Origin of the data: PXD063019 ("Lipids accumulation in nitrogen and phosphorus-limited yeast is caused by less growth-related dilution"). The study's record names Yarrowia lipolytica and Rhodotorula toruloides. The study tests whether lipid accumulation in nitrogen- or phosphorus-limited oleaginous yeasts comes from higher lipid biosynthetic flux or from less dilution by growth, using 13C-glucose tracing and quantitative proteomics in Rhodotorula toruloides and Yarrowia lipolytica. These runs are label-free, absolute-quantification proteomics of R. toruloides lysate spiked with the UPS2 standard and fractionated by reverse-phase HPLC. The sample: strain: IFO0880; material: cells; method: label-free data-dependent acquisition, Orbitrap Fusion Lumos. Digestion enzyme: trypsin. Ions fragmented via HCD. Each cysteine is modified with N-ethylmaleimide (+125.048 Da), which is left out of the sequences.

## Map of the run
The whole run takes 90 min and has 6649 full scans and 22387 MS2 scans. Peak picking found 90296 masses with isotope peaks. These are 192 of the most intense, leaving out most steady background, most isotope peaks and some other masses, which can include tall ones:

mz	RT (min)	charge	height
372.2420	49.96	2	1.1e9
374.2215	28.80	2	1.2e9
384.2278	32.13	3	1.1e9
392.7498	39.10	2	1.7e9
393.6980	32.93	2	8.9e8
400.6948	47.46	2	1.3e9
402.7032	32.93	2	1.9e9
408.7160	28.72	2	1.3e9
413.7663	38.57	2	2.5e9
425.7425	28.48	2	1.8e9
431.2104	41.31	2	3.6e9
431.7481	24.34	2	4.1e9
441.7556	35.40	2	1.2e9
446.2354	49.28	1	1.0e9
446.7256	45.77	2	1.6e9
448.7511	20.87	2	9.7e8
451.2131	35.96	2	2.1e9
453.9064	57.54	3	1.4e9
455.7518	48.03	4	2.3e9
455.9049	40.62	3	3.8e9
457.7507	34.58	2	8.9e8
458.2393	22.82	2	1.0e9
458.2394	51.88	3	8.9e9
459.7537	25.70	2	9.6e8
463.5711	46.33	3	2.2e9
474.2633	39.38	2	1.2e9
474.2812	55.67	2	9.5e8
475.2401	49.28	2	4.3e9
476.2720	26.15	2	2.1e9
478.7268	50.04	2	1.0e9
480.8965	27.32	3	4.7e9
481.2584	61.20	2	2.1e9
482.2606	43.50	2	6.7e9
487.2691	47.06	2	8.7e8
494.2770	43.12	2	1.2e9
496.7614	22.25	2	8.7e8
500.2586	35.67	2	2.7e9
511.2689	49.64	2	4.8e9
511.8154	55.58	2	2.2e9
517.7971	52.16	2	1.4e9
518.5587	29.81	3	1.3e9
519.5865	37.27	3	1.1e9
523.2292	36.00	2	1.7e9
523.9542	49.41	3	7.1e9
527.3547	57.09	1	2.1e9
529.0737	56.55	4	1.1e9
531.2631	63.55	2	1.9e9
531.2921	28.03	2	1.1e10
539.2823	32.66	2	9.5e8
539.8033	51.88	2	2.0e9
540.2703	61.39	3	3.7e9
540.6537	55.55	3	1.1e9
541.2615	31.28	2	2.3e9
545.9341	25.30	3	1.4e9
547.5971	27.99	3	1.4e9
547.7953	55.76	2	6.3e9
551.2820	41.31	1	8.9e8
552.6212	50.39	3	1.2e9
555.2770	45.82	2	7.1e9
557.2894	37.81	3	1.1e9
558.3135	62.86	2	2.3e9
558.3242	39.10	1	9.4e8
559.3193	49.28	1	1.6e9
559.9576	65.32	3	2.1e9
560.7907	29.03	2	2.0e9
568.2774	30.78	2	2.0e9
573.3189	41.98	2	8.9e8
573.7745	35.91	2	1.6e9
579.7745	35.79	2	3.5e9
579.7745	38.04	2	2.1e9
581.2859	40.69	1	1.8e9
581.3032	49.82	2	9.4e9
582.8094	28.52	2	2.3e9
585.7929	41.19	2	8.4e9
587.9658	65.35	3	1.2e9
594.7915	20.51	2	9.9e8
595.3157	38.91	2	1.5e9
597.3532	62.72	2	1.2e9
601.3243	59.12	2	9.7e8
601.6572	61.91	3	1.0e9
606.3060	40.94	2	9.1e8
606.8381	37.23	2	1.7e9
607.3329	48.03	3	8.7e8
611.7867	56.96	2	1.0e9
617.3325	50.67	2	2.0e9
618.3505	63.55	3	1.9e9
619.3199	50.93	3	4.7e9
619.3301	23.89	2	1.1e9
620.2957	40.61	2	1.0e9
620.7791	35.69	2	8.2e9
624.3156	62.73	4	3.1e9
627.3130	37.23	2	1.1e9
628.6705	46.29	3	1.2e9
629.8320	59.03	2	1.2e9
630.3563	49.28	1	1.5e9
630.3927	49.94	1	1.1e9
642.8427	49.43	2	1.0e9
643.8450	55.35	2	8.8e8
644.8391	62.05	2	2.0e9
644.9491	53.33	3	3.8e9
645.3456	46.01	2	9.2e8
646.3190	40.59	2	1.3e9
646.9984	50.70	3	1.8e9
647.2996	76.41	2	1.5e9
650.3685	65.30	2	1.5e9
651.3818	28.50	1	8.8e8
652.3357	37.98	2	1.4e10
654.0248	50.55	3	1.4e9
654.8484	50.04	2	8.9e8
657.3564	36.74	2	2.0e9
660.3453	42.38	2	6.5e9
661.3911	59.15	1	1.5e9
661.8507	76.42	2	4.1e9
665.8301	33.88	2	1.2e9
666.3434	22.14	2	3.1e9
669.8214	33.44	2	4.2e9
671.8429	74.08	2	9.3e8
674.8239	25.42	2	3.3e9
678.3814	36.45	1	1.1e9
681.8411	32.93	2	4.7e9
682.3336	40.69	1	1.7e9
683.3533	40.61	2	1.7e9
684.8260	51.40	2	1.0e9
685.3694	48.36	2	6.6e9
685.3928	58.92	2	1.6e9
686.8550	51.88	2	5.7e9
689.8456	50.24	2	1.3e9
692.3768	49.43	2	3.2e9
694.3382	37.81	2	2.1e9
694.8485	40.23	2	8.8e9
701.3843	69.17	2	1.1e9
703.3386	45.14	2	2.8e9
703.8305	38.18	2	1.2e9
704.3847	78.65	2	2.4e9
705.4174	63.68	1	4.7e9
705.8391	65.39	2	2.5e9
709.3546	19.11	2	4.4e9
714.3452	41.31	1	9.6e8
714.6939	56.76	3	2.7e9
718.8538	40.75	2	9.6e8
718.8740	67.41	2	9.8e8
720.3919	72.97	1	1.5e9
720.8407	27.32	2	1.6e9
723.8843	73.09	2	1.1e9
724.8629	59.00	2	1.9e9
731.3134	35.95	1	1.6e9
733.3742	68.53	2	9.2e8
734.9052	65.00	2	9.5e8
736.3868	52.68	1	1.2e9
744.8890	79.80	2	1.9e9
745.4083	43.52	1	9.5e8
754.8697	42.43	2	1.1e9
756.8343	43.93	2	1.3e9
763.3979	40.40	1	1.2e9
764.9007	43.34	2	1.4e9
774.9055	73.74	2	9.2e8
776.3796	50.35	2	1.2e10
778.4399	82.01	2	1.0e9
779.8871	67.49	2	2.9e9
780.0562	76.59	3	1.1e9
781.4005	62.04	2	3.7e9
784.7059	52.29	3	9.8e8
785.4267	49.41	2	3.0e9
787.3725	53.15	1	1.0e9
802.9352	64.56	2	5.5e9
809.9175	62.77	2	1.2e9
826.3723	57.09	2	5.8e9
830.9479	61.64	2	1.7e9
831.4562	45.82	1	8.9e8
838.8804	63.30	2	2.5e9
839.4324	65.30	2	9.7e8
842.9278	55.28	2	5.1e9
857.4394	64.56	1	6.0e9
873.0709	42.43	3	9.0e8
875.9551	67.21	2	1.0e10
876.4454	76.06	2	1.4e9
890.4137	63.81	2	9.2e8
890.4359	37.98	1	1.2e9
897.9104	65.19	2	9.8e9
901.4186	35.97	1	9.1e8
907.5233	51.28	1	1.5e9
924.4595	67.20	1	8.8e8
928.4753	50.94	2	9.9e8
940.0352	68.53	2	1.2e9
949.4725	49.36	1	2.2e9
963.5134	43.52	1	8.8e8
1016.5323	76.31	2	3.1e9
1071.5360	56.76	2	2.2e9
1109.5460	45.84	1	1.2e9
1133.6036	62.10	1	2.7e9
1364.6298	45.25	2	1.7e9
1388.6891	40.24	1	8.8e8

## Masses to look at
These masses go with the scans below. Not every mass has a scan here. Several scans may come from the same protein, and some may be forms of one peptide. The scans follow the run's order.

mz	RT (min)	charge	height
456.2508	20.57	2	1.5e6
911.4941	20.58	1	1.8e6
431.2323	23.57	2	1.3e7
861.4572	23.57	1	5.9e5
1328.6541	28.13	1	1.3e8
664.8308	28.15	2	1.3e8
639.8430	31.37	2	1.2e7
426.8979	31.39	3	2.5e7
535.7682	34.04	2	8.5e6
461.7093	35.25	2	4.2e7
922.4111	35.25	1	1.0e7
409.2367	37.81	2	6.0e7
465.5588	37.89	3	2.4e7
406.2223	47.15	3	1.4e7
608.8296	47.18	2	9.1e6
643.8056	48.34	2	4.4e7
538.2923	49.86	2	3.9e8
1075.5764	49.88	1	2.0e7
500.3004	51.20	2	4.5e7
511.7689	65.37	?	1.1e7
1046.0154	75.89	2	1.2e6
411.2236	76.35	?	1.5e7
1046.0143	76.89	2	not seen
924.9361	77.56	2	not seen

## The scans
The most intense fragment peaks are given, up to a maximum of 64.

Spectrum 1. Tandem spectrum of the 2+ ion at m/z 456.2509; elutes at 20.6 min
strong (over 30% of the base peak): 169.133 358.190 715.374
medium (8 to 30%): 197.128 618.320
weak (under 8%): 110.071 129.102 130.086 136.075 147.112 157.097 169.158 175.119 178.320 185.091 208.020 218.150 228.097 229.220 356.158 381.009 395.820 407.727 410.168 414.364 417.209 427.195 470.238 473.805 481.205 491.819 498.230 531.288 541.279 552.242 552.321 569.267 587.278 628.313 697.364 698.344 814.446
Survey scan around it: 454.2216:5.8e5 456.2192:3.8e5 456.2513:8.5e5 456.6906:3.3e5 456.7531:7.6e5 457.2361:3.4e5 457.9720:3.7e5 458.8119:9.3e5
Ranking:
  PVPSGNAAAK - 0.99
Fragment matches: 147.11 -> y1, 218.15 -> y2, 531.29 -> y6, 618.32 -> y7, 715.37 -> y8, 358.19 -> y8^2, 814.45 -> y9, 407.73 -> y9^2, 197.13 -> b2, 129.10 -> y1-H2O, 130.09 -> y1-NH3, 697.36 -> y8-H2O, 698.34 -> y8-NH3, 169.13 -> a2, 157.10 -> int. PS-CO, 185.09 -> int. PS, 356.16 -> int. PSGN, 427.20 -> int. PSGNA, 498.23 -> int. PSGNAA

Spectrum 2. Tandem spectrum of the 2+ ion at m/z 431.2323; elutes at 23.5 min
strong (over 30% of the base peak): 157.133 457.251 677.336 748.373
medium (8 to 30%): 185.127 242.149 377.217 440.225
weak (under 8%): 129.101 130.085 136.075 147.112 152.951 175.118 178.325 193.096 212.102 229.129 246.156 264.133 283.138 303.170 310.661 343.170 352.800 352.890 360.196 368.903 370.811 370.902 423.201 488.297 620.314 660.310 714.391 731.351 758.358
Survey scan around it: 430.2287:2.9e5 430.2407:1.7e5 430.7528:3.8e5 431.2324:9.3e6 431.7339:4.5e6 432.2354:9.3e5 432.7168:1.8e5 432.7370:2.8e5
Ranking:
  IAGYPNAR - 0.99
Fragment matches: 175.12 -> y1, 246.16 -> y2, 360.20 -> y3, 457.25 -> y4, 229.13 -> y4^2, 620.31 -> y5, 310.66 -> y5^2, 677.34 -> y6, 748.37 -> y7, 185.13 -> b2, 242.15 -> b3, 343.17 -> y3-NH3, 440.23 -> y4-NH3, 660.31 -> y6-NH3, 731.35 -> y7-NH3, 157.13 -> a2, 212.10 -> int. PN, 283.14 -> int. PNA, 136.08 -> imm(Y)

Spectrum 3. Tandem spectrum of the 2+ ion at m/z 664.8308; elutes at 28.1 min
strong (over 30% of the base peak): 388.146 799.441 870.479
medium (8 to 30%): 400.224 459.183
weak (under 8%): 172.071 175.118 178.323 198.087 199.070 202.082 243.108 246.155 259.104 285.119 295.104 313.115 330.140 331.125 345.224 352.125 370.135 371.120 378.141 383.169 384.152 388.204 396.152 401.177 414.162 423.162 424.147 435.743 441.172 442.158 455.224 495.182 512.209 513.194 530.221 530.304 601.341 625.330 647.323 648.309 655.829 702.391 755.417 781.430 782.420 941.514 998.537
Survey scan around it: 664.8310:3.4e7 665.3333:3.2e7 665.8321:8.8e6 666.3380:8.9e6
Ranking:
  (+42.01)-SSNGAAPTAGQVAR - 0.99
Fragment matches: 175.12 -> y1, 246.16 -> y2, 345.22 -> y3, 530.30 -> y5, 601.34 -> y6, 702.39 -> y7, 799.44 -> y8, 400.22 -> y8^2, 870.48 -> y9, 435.74 -> y9^2, 941.51 -> y10, 998.54 -> y11, 331.13 -> b3, 388.15 -> b4, 459.18 -> b5, 530.22 -> b6, 781.43 -> y8-H2O, 782.42 -> y8-NH3, 199.07 -> b2-H2O, 313.12 -> b3-H2O, 370.14 -> b4-H2O, 371.12 -> b4-NH3, 441.17 -> b5-H2O, 442.16 -> b5-NH3, 512.21 -> b6-H2O, 513.19 -> b6-NH3, 655.83 -> prec-H2O^2, 172.07 -> int. NG, 202.08 -> int. SN, 243.11 -> int. NGA, 259.10 -> int. SNG, 330.14 -> int. SNGA, 455.22 -> int. PTAGQ

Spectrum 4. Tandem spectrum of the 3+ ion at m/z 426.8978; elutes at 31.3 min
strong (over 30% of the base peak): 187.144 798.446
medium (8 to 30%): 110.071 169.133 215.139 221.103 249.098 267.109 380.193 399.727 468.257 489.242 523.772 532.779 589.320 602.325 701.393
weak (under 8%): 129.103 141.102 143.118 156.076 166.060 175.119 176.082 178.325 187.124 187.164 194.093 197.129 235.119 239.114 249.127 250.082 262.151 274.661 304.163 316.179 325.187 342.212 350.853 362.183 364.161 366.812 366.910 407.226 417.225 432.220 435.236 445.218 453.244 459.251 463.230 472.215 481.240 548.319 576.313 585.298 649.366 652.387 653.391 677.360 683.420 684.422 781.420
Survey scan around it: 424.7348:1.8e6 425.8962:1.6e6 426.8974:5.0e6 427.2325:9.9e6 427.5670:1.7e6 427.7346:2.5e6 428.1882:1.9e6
Ranking:
  TLEHPVLGQER - 0.99
Fragment matches: 175.12 -> y1, 304.16 -> y2, 432.22 -> y3, 489.24 -> y4, 602.33 -> y5, 701.39 -> y6, 798.45 -> y7, 399.73 -> y7^2, 468.26 -> y8^2, 532.78 -> y9^2, 589.32 -> y10^2, 215.14 -> b2, 481.24 -> b4, 677.36 -> b6, 472.22 -> y4-NH3, 585.30 -> y5-NH3, 781.42 -> y7-NH3, 459.25 -> y8-H2O^2, 523.77 -> y9-H2O^2, 197.13 -> b2-H2O, 463.23 -> b4-H2O, 187.14 -> a2, 453.24 -> a4, 649.37 -> a6, 235.12 -> int. HP, 239.11 -> int. EH-CO, 249.10 -> int. EH-H2O, 267.11 -> int. EH, 362.18 -> int. LEH-H2O, 364.16 -> int. EHP, 380.19 -> int. LEH, 110.07 -> imm(H)

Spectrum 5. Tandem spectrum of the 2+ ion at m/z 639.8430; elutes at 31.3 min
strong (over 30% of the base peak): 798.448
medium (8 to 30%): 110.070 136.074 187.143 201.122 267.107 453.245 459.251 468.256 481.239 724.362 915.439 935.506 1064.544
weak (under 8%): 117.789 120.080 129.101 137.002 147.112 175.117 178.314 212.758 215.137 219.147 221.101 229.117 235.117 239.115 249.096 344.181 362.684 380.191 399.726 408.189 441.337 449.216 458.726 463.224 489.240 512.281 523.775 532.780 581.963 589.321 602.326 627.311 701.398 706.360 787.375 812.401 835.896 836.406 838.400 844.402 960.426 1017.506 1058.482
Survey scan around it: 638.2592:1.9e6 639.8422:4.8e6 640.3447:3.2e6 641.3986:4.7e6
The same neutral mass as scan 4, in a different charge state and at about the same time. Recurring here: scan 4's y4, y5, y6, y7, y7^2, y8^2, y9^2 and y10^2.
Ranking:
  TLEHPVLGQER - 0.99
Fragment matches: 175.12 -> y1, 489.24 -> y4, 602.33 -> y5, 701.40 -> y6, 798.45 -> y7, 399.73 -> y7^2, 935.51 -> y8, 468.26 -> y8^2, 1064.54 -> y9, 532.78 -> y9^2, 589.32 -> y10^2, 215.14 -> b2, 344.18 -> b3, 481.24 -> b4, 459.25 -> y8-H2O^2, 523.78 -> y9-H2O^2, 463.22 -> b4-H2O, 187.14 -> a2, 453.25 -> a4, 235.12 -> int. HP, 239.12 -> int. EH-CO, 249.10 -> int. EH-H2O, 267.11 -> int. EH, 380.19 -> int. LEH, 110.07 -> imm(H)
Probable co-eluting peptide: DLSRPM(+15.99)AAGYNPDHVEK (3+, m/z 639.30): 147.11 -> y1, 229.12 -> b2, 512.28 -> y4, 627.31 -> y5, 724.36 -> y6, 787.38 -> b7, 838.40 -> y7, 915.44 -> b9, 1058.48 -> y9

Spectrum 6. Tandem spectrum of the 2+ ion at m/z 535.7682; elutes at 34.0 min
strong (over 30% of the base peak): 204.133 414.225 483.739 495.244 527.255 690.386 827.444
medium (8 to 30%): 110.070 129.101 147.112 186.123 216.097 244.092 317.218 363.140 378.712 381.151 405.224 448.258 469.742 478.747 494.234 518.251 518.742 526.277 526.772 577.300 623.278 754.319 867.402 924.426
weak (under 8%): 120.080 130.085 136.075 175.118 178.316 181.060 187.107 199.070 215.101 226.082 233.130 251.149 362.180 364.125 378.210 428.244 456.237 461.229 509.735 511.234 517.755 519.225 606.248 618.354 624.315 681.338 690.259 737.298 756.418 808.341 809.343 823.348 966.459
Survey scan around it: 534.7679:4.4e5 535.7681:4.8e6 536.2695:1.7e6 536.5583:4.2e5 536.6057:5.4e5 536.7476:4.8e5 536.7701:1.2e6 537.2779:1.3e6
Ranking:
  NEHLEMLGK - 0.99
Fragment matches: 147.11 -> y1, 204.13 -> y2, 317.22 -> y3, 448.26 -> y4, 577.30 -> y5, 690.39 -> y6, 827.44 -> y7, 414.23 -> y7^2, 478.75 -> y8^2, 244.09 -> b2, 381.15 -> b3, 494.23 -> b4, 623.28 -> b5, 754.32 -> b6, 867.40 -> b7, 924.43 -> b8, 129.10 -> y1-H2O, 130.09 -> y1-NH3, 186.12 -> y2-H2O, 187.11 -> y2-NH3, 405.22 -> y7-H2O^2, 469.74 -> y8-H2O^2, 226.08 -> b2-H2O, 363.14 -> b3-H2O, 364.13 -> b3-NH3, 606.25 -> b5-NH3, 737.30 -> b6-NH3, 216.10 -> a2, 527.26 -> prec-NH3^2, 251.15 -> int. HL, 511.23 -> int. HLEM, 110.07 -> imm(H)

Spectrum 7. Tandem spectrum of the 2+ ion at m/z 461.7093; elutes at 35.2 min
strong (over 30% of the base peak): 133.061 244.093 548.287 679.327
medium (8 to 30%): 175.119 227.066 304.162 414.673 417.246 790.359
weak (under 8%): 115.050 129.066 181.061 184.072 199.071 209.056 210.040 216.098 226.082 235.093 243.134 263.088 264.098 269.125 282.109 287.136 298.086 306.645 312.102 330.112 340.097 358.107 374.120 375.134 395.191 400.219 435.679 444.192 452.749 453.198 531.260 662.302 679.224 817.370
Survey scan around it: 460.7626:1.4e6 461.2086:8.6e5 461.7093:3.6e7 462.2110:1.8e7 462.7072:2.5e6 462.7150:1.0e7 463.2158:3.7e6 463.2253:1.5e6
Ranking:
  DQMMLER - 0.99
Fragment matches: 175.12 -> y1, 304.16 -> y2, 417.25 -> y3, 548.29 -> y4, 679.33 -> y5, 244.09 -> b2, 375.13 -> b3, 287.14 -> y2-NH3, 400.22 -> y3-NH3, 531.26 -> y4-NH3, 662.30 -> y5-NH3, 790.36 -> y6-NH3, 395.19 -> y6-H2O^2, 226.08 -> b2-H2O, 227.07 -> b2-NH3, 358.11 -> b3-NH3, 216.10 -> a2, 453.20 -> prec-NH3^2, 235.09 -> int. MM-CO, 243.13 -> int. LE, 263.09 -> int. MM

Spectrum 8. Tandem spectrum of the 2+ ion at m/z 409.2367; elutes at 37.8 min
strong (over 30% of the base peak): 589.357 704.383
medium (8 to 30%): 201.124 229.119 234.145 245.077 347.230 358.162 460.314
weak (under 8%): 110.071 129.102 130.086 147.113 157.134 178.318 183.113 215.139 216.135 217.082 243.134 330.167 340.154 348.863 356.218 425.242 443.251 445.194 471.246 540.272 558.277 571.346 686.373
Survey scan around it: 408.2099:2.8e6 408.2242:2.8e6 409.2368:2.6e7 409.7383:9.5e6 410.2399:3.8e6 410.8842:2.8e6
Ranking:
  IDELLSK - 0.99
Fragment matches: 147.11 -> y1, 234.15 -> y2, 347.23 -> y3, 460.31 -> y4, 589.36 -> y5, 704.38 -> y6, 229.12 -> b2, 358.16 -> b3, 471.25 -> b4, 129.10 -> y1-H2O, 130.09 -> y1-NH3, 216.14 -> y2-H2O, 571.35 -> y5-H2O, 686.37 -> y6-H2O, 340.15 -> b3-H2O, 201.12 -> a2, 330.17 -> a3, 443.25 -> a4, 215.14 -> int. EL-CO, 217.08 -> int. DE-CO, 243.13 -> int. EL, 245.08 -> int. DE, 356.22 -> int. ELL

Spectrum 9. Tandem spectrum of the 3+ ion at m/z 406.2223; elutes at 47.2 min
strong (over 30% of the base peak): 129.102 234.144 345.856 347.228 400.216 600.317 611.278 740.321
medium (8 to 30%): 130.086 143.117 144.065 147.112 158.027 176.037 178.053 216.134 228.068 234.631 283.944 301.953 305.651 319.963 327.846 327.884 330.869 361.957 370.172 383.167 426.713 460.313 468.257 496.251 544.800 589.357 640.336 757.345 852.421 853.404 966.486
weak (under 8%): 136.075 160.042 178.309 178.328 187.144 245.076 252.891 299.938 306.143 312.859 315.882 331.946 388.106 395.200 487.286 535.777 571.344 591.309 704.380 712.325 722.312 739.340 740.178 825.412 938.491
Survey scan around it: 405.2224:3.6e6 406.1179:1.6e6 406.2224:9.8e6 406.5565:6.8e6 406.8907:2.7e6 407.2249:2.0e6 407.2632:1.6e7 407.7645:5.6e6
Against scan 8, this peptide measures about 399.19 Da heavier. Shared peaks include scan 8's y1, y2, y3, y4, y5 and y6. Moved by the same mass: scan 8's b3 to 757.35 (b6 here).
Ranking:
  QDRIDELLSK - 0.99
Fragment matches: 147.11 -> y1, 234.14 -> y2, 347.23 -> y3, 460.31 -> y4, 589.36 -> y5, 704.38 -> y6, 487.29 -> y8^2, 544.80 -> y9^2, 757.35 -> b6, 535.78 -> b9^2, 129.10 -> y1-H2O, 130.09 -> y1-NH3, 216.13 -> y2-H2O, 571.34 -> y5-H2O, 383.17 -> b3-NH3, 496.25 -> b4-NH3, 611.28 -> b5-NH3, 305.65 -> b5-H2O^2, 306.14 -> b5-NH3^2, 739.34 -> b6-H2O, 740.32 -> b6-NH3, 370.17 -> b6-H2O^2, 852.42 -> b7-H2O, 853.40 -> b7-NH3, 426.71 -> b7-H2O^2, 966.49 -> b8-NH3, 400.22 -> prec-H2O^3, 245.08 -> int. DE

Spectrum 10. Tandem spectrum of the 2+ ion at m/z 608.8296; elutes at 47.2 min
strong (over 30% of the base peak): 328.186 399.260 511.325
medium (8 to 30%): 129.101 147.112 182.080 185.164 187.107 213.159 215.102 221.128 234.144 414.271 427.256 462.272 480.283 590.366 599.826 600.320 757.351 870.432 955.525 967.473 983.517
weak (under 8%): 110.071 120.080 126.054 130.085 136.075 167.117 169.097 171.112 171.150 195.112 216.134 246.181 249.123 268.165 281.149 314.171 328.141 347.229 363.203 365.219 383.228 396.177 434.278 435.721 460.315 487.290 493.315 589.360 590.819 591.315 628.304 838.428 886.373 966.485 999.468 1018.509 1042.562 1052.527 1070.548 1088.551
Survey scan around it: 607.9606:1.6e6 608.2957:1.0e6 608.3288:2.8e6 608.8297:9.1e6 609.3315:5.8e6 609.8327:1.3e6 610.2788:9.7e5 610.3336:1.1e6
Same neutral mass as scan 9, in a different charge state and at about the same time. Recurring here: that scan's b6, y1, y2, y3, y4, y5 and y8^2.
Ranking:
  QDRIDELLSK - 0.99
Fragment matches: 147.11 -> y1, 234.14 -> y2, 347.23 -> y3, 460.32 -> y4, 589.36 -> y5, 487.29 -> y8^2, 628.30 -> b5, 757.35 -> b6, 870.43 -> b7, 435.72 -> b7^2, 983.52 -> b8, 1070.55 -> b9, 129.10 -> y1-H2O, 130.09 -> y1-NH3, 216.13 -> y2-H2O, 966.49 -> b8-NH3, 1052.53 -> b9-H2O, 955.53 -> a8, 599.83 -> prec-H2O^2, 600.32 -> prec-NH3^2

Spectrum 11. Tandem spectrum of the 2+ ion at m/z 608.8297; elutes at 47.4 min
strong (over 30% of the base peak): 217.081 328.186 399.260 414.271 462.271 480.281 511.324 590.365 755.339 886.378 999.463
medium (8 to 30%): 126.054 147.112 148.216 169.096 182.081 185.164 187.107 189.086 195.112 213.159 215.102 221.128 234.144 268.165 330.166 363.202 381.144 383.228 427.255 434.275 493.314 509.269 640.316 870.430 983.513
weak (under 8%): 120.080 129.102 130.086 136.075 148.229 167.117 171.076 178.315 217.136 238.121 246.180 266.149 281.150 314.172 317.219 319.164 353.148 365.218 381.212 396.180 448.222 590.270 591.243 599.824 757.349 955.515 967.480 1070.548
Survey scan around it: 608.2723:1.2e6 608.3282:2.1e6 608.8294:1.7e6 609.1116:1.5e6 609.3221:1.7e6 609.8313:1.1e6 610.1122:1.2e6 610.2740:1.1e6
Same precursor as scan 10 and at about the same time. The peaks in common include scan 10's b6, b7, b8, b9, y1 and y2.
Ranking:
  QDRIDELLSK - 0.90
Fragment matches: 147.11 -> y1, 234.14 -> y2, 757.35 -> b6, 870.43 -> b7, 983.51 -> b8, 1070.55 -> b9, 129.10 -> y1-H2O, 130.09 -> y1-NH3, 955.52 -> a8, 599.82 -> prec-H2O^2
Probable co-eluting peptide: SELMDMQYAK (2+, m/z 608.27): 217.08 -> b2, 330.17 -> b3, 381.21 -> y3, 509.27 -> y4, 755.34 -> y6, 886.38 -> y7, 999.46 -> y8

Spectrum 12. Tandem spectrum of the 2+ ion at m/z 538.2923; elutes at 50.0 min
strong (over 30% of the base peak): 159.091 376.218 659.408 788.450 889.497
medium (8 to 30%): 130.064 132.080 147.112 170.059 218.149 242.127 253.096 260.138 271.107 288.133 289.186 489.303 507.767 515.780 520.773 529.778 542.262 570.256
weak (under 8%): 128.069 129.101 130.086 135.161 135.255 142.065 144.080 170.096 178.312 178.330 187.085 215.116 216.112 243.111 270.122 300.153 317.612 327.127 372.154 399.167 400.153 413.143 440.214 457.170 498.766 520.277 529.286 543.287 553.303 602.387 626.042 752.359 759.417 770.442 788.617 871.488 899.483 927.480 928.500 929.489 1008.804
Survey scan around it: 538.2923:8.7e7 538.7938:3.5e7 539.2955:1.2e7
Ranking:
  WTEGLISAAK - 0.99
Fragment matches: 147.11 -> y1, 218.15 -> y2, 289.19 -> y3, 376.22 -> y4, 489.30 -> y5, 602.39 -> y6, 659.41 -> y7, 788.45 -> y8, 889.50 -> y9, 288.13 -> b2, 129.10 -> y1-H2O, 130.09 -> y1-NH3, 770.44 -> y8-H2O, 871.49 -> y9-H2O, 270.12 -> b2-H2O, 399.17 -> b3-H2O, 260.14 -> a2, 529.29 -> prec-H2O^2, 529.78 -> prec-NH3^2, 300.15 -> int. EGL, 159.09 -> imm(W)

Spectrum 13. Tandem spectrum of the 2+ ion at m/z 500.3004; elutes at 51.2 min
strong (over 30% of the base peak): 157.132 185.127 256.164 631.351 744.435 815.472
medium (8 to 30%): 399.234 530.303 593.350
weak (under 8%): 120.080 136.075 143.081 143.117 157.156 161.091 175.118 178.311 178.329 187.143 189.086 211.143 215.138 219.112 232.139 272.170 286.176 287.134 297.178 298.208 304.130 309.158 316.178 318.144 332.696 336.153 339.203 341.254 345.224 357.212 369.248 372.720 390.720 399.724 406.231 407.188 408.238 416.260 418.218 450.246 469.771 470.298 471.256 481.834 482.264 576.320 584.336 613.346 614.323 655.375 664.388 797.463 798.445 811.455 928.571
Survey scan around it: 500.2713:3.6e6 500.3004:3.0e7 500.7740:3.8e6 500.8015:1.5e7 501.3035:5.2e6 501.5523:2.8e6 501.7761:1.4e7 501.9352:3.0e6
Ranking:
  ALAITNAIGR - 0.99
Fragment matches: 175.12 -> y1, 232.14 -> y2, 345.22 -> y3, 416.26 -> y4, 530.30 -> y5, 631.35 -> y6, 316.18 -> y6^2, 744.44 -> y7, 372.72 -> y7^2, 815.47 -> y8, 408.24 -> y8^2, 185.13 -> b2, 256.16 -> b3, 369.25 -> b4, 470.30 -> b5, 584.34 -> b6, 655.38 -> b7, 399.23 -> y4-NH3, 613.35 -> y6-H2O, 614.32 -> y6-NH3, 797.46 -> y8-H2O, 798.45 -> y8-NH3, 399.72 -> y8-NH3^2, 157.13 -> a2, 341.25 -> a4, 187.14 -> int. IT-CO, 215.14 -> int. IT, 286.18 -> int. AIT, 287.13 -> int. TNA

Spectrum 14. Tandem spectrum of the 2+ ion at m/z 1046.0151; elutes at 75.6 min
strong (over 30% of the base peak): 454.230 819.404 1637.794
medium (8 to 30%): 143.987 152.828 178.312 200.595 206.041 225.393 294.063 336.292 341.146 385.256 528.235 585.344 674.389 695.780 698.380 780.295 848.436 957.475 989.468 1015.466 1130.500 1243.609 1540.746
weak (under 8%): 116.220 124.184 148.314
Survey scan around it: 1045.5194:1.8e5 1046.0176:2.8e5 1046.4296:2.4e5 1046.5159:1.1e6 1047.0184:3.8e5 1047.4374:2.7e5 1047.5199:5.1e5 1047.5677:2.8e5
Ranking:
  LPQDPPSLIDSDDTPDLPR - 0.90
Fragment matches: 385.26 -> y3, 698.38 -> y6, 1015.47 -> y9, 1130.50 -> y10, 1540.75 -> y14, 1637.79 -> y15, 819.40 -> y15^2, 989.47 -> y18^2, 454.23 -> b4, 848.44 -> b8, 341.15 -> int. PQD

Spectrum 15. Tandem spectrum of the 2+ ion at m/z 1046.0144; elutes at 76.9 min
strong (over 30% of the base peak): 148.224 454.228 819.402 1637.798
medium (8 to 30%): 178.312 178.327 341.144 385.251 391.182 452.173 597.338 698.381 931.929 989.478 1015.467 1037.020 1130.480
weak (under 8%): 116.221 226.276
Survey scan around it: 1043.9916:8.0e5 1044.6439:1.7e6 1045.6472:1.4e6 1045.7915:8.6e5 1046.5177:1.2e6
The same precursor as scan 14. Shared peaks include scan 14's b4, y3, y6, y9, y15, y15^2 and y18^2.
Ranking:
  LPQDPPSLIDSDDTPDLPR - 0.90
Fragment matches: 385.25 -> y3, 597.34 -> y5, 698.38 -> y6, 1015.47 -> y9, 1637.80 -> y15, 819.40 -> y15^2, 989.48 -> y18^2, 454.23 -> b4, 341.14 -> int. PQD

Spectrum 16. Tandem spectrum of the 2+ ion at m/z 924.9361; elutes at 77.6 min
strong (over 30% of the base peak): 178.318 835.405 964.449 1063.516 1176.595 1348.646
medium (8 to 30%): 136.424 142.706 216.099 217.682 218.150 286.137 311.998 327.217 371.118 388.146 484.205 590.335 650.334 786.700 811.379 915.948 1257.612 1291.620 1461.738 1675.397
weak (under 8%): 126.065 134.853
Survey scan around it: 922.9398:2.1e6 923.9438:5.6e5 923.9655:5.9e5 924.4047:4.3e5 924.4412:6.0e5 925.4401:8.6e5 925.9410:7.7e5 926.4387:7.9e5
Ranking:
  TNGDLGDLVESEMQAAAK - 0.99
Fragment matches: 218.15 -> y2, 835.41 -> y8, 964.45 -> y9, 1063.52 -> y10, 1176.60 -> y11, 1291.62 -> y12, 1348.65 -> y13, 1461.74 -> y14, 216.10 -> b2, 388.15 -> b4, 371.12 -> b4-NH3, 484.21 -> b5-NH3, 915.95 -> prec-H2O^2

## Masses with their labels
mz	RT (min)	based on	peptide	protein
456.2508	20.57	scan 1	PVPSGNAAAK	BY PROTMAP: gi|647401031|emb|CDR46961.1| RHTO0S13e04104g1_1 [Rhodosporidium toruloides] (A0A0K3CS35)
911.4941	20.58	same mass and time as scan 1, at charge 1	PVPSGNAAAK	BY PROTMAP: gi|647401031|emb|CDR46961.1| RHTO0S13e04104g1_1 [Rhodosporidium toruloides] (A0A0K3CS35)
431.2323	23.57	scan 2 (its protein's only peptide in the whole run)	IAGYPNAR	BY PROTMAP: gi|472587113|gb|EMS24612.1| carboxymethylenebutenolidase [Rhodosporidium toruloides NP11] gi|647394701|emb|CDR35934.1| RHTO0S01e10484g1_1 [Rhodosporidium toruloides] (A0A0K3C935) (rests on one peptide)
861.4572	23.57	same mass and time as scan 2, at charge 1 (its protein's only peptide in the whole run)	IAGYPNAR	BY PROTMAP: gi|472587113|gb|EMS24612.1| carboxymethylenebutenolidase [Rhodosporidium toruloides NP11] gi|647394701|emb|CDR35934.1| RHTO0S01e10484g1_1 [Rhodosporidium toruloides] (A0A0K3C935) (rests on one peptide)
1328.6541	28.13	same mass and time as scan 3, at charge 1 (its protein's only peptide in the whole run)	(+42.01)-SSNGAAPTAGQVAR	glutamate-5-semialdehyde dehydrogenase (A0A0K3CIN0) (rests on one peptide)
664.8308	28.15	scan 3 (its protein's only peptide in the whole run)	(+42.01)-SSNGAAPTAGQVAR	glutamate-5-semialdehyde dehydrogenase (A0A0K3CIN0) (rests on one peptide)
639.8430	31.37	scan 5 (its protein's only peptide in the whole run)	TLEHPVLGQER	PX domain-containing protein (A0A2T0AJP6) (rests on one peptide)
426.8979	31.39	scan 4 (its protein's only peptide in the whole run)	TLEHPVLGQER	PX domain-containing protein (A0A2T0AJP6) (rests on one peptide)
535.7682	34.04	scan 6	NEHLEMLGK	BY PROTMAP: gi|630343015|ref|XP_007860808.1| ANTH-domain-containing protein [Gloeophyllum trabeum ATCC 11539] gi|521730305|gb|EPQ60388.1| ANTH-domain-containing protein [Gloeophyllum trabeum ATCC 1... (A0A0K3CEC7)
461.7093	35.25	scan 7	DQMMLER	BY PROTMAP: gi|630343015|ref|XP_007860808.1| ANTH-domain-containing protein [Gloeophyllum trabeum ATCC 11539] gi|521730305|gb|EPQ60388.1| ANTH-domain-containing protein [Gloeophyllum trabeum ATCC 1... (A0A0K3CEC7)
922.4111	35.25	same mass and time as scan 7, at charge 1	DQMMLER	BY PROTMAP: gi|630343015|ref|XP_007860808.1| ANTH-domain-containing protein [Gloeophyllum trabeum ATCC 11539] gi|521730305|gb|EPQ60388.1| ANTH-domain-containing protein [Gloeophyllum trabeum ATCC 1... (A0A0K3CEC7)
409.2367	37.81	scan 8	IDELLSK	BY PROTMAP: gi|630343015|ref|XP_007860808.1| ANTH-domain-containing protein [Gloeophyllum trabeum ATCC 11539] gi|521730305|gb|EPQ60388.1| ANTH-domain-containing protein [Gloeophyllum trabeum ATCC 1... (A0A0K3CEC7)
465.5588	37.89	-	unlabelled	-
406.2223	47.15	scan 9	QDRIDELLSK	BY PROTMAP: gi|630343015|ref|XP_007860808.1| ANTH-domain-containing protein [Gloeophyllum trabeum ATCC 11539] gi|521730305|gb|EPQ60388.1| ANTH-domain-containing protein [Gloeophyllum trabeum ATCC 1... (A0A0K3CEC7)
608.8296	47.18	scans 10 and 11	QDRIDELLSK	BY PROTMAP: gi|630343015|ref|XP_007860808.1| ANTH-domain-containing protein [Gloeophyllum trabeum ATCC 11539] gi|521730305|gb|EPQ60388.1| ANTH-domain-containing protein [Gloeophyllum trabeum ATCC 1... (A0A0K3CEC7)
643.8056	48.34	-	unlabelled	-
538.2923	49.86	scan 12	WTEGLISAAK	BY PROTMAP: gi|630343015|ref|XP_007860808.1| ANTH-domain-containing protein [Gloeophyllum trabeum ATCC 11539] gi|521730305|gb|EPQ60388.1| ANTH-domain-containing protein [Gloeophyllum trabeum ATCC 1... (A0A0K3CEC7)
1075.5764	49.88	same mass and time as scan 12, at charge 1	WTEGLISAAK	BY PROTMAP: gi|630343015|ref|XP_007860808.1| ANTH-domain-containing protein [Gloeophyllum trabeum ATCC 11539] gi|521730305|gb|EPQ60388.1| ANTH-domain-containing protein [Gloeophyllum trabeum ATCC 1... (A0A0K3CEC7)
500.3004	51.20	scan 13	ALAITNAIGR	BY PROTMAP: gi|630343015|ref|XP_007860808.1| ANTH-domain-containing protein [Gloeophyllum trabeum ATCC 11539] gi|521730305|gb|EPQ60388.1| ANTH-domain-containing protein [Gloeophyllum trabeum ATCC 1... (A0A0K3CEC7)
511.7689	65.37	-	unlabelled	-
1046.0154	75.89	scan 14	LPQDPPSLIDSDDTPDLPR	BY PROTMAP: gi|630343015|ref|XP_007860808.1| ANTH-domain-containing protein [Gloeophyllum trabeum ATCC 11539] gi|521730305|gb|EPQ60388.1| ANTH-domain-containing protein [Gloeophyllum trabeum ATCC 1... (A0A0K3CEC7)
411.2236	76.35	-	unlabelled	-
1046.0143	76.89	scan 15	LPQDPPSLIDSDDTPDLPR	BY PROTMAP: gi|630343015|ref|XP_007860808.1| ANTH-domain-containing protein [Gloeophyllum trabeum ATCC 11539] gi|521730305|gb|EPQ60388.1| ANTH-domain-containing protein [Gloeophyllum trabeum ATCC 1... (A0A0K3CEC7)
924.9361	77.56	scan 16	TNGDLGDLVESEMQAAAK	BY PROTMAP: gi|630343015|ref|XP_007860808.1| ANTH-domain-containing protein [Gloeophyllum trabeum ATCC 11539] gi|521730305|gb|EPQ60388.1| ANTH-domain-containing protein [Gloeophyllum trabeum ATCC 1... (A0A0K3CEC7)

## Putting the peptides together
- Scans 6, 7, 8, 9, 10, 11, 12, 13, 14, 15 and 16: 8 peptides of BY PROTMAP: gi|630343015|ref|XP_007860808.1| ANTH-domain-containing protein [Gloeophyllum trabeum ATCC 11539] gi|521730305|gb|EPQ60388.1| ANTH-domain-containing protein [Gloeophyllum trabeum ATCC 1... (FGENESH: predicted gene_5.306, A0A0K3CEC7). These scans cover residues 286-304, 416-422, 478-486, 590-599, 833-850, 886-895 and 927-936 of its 1073 residues.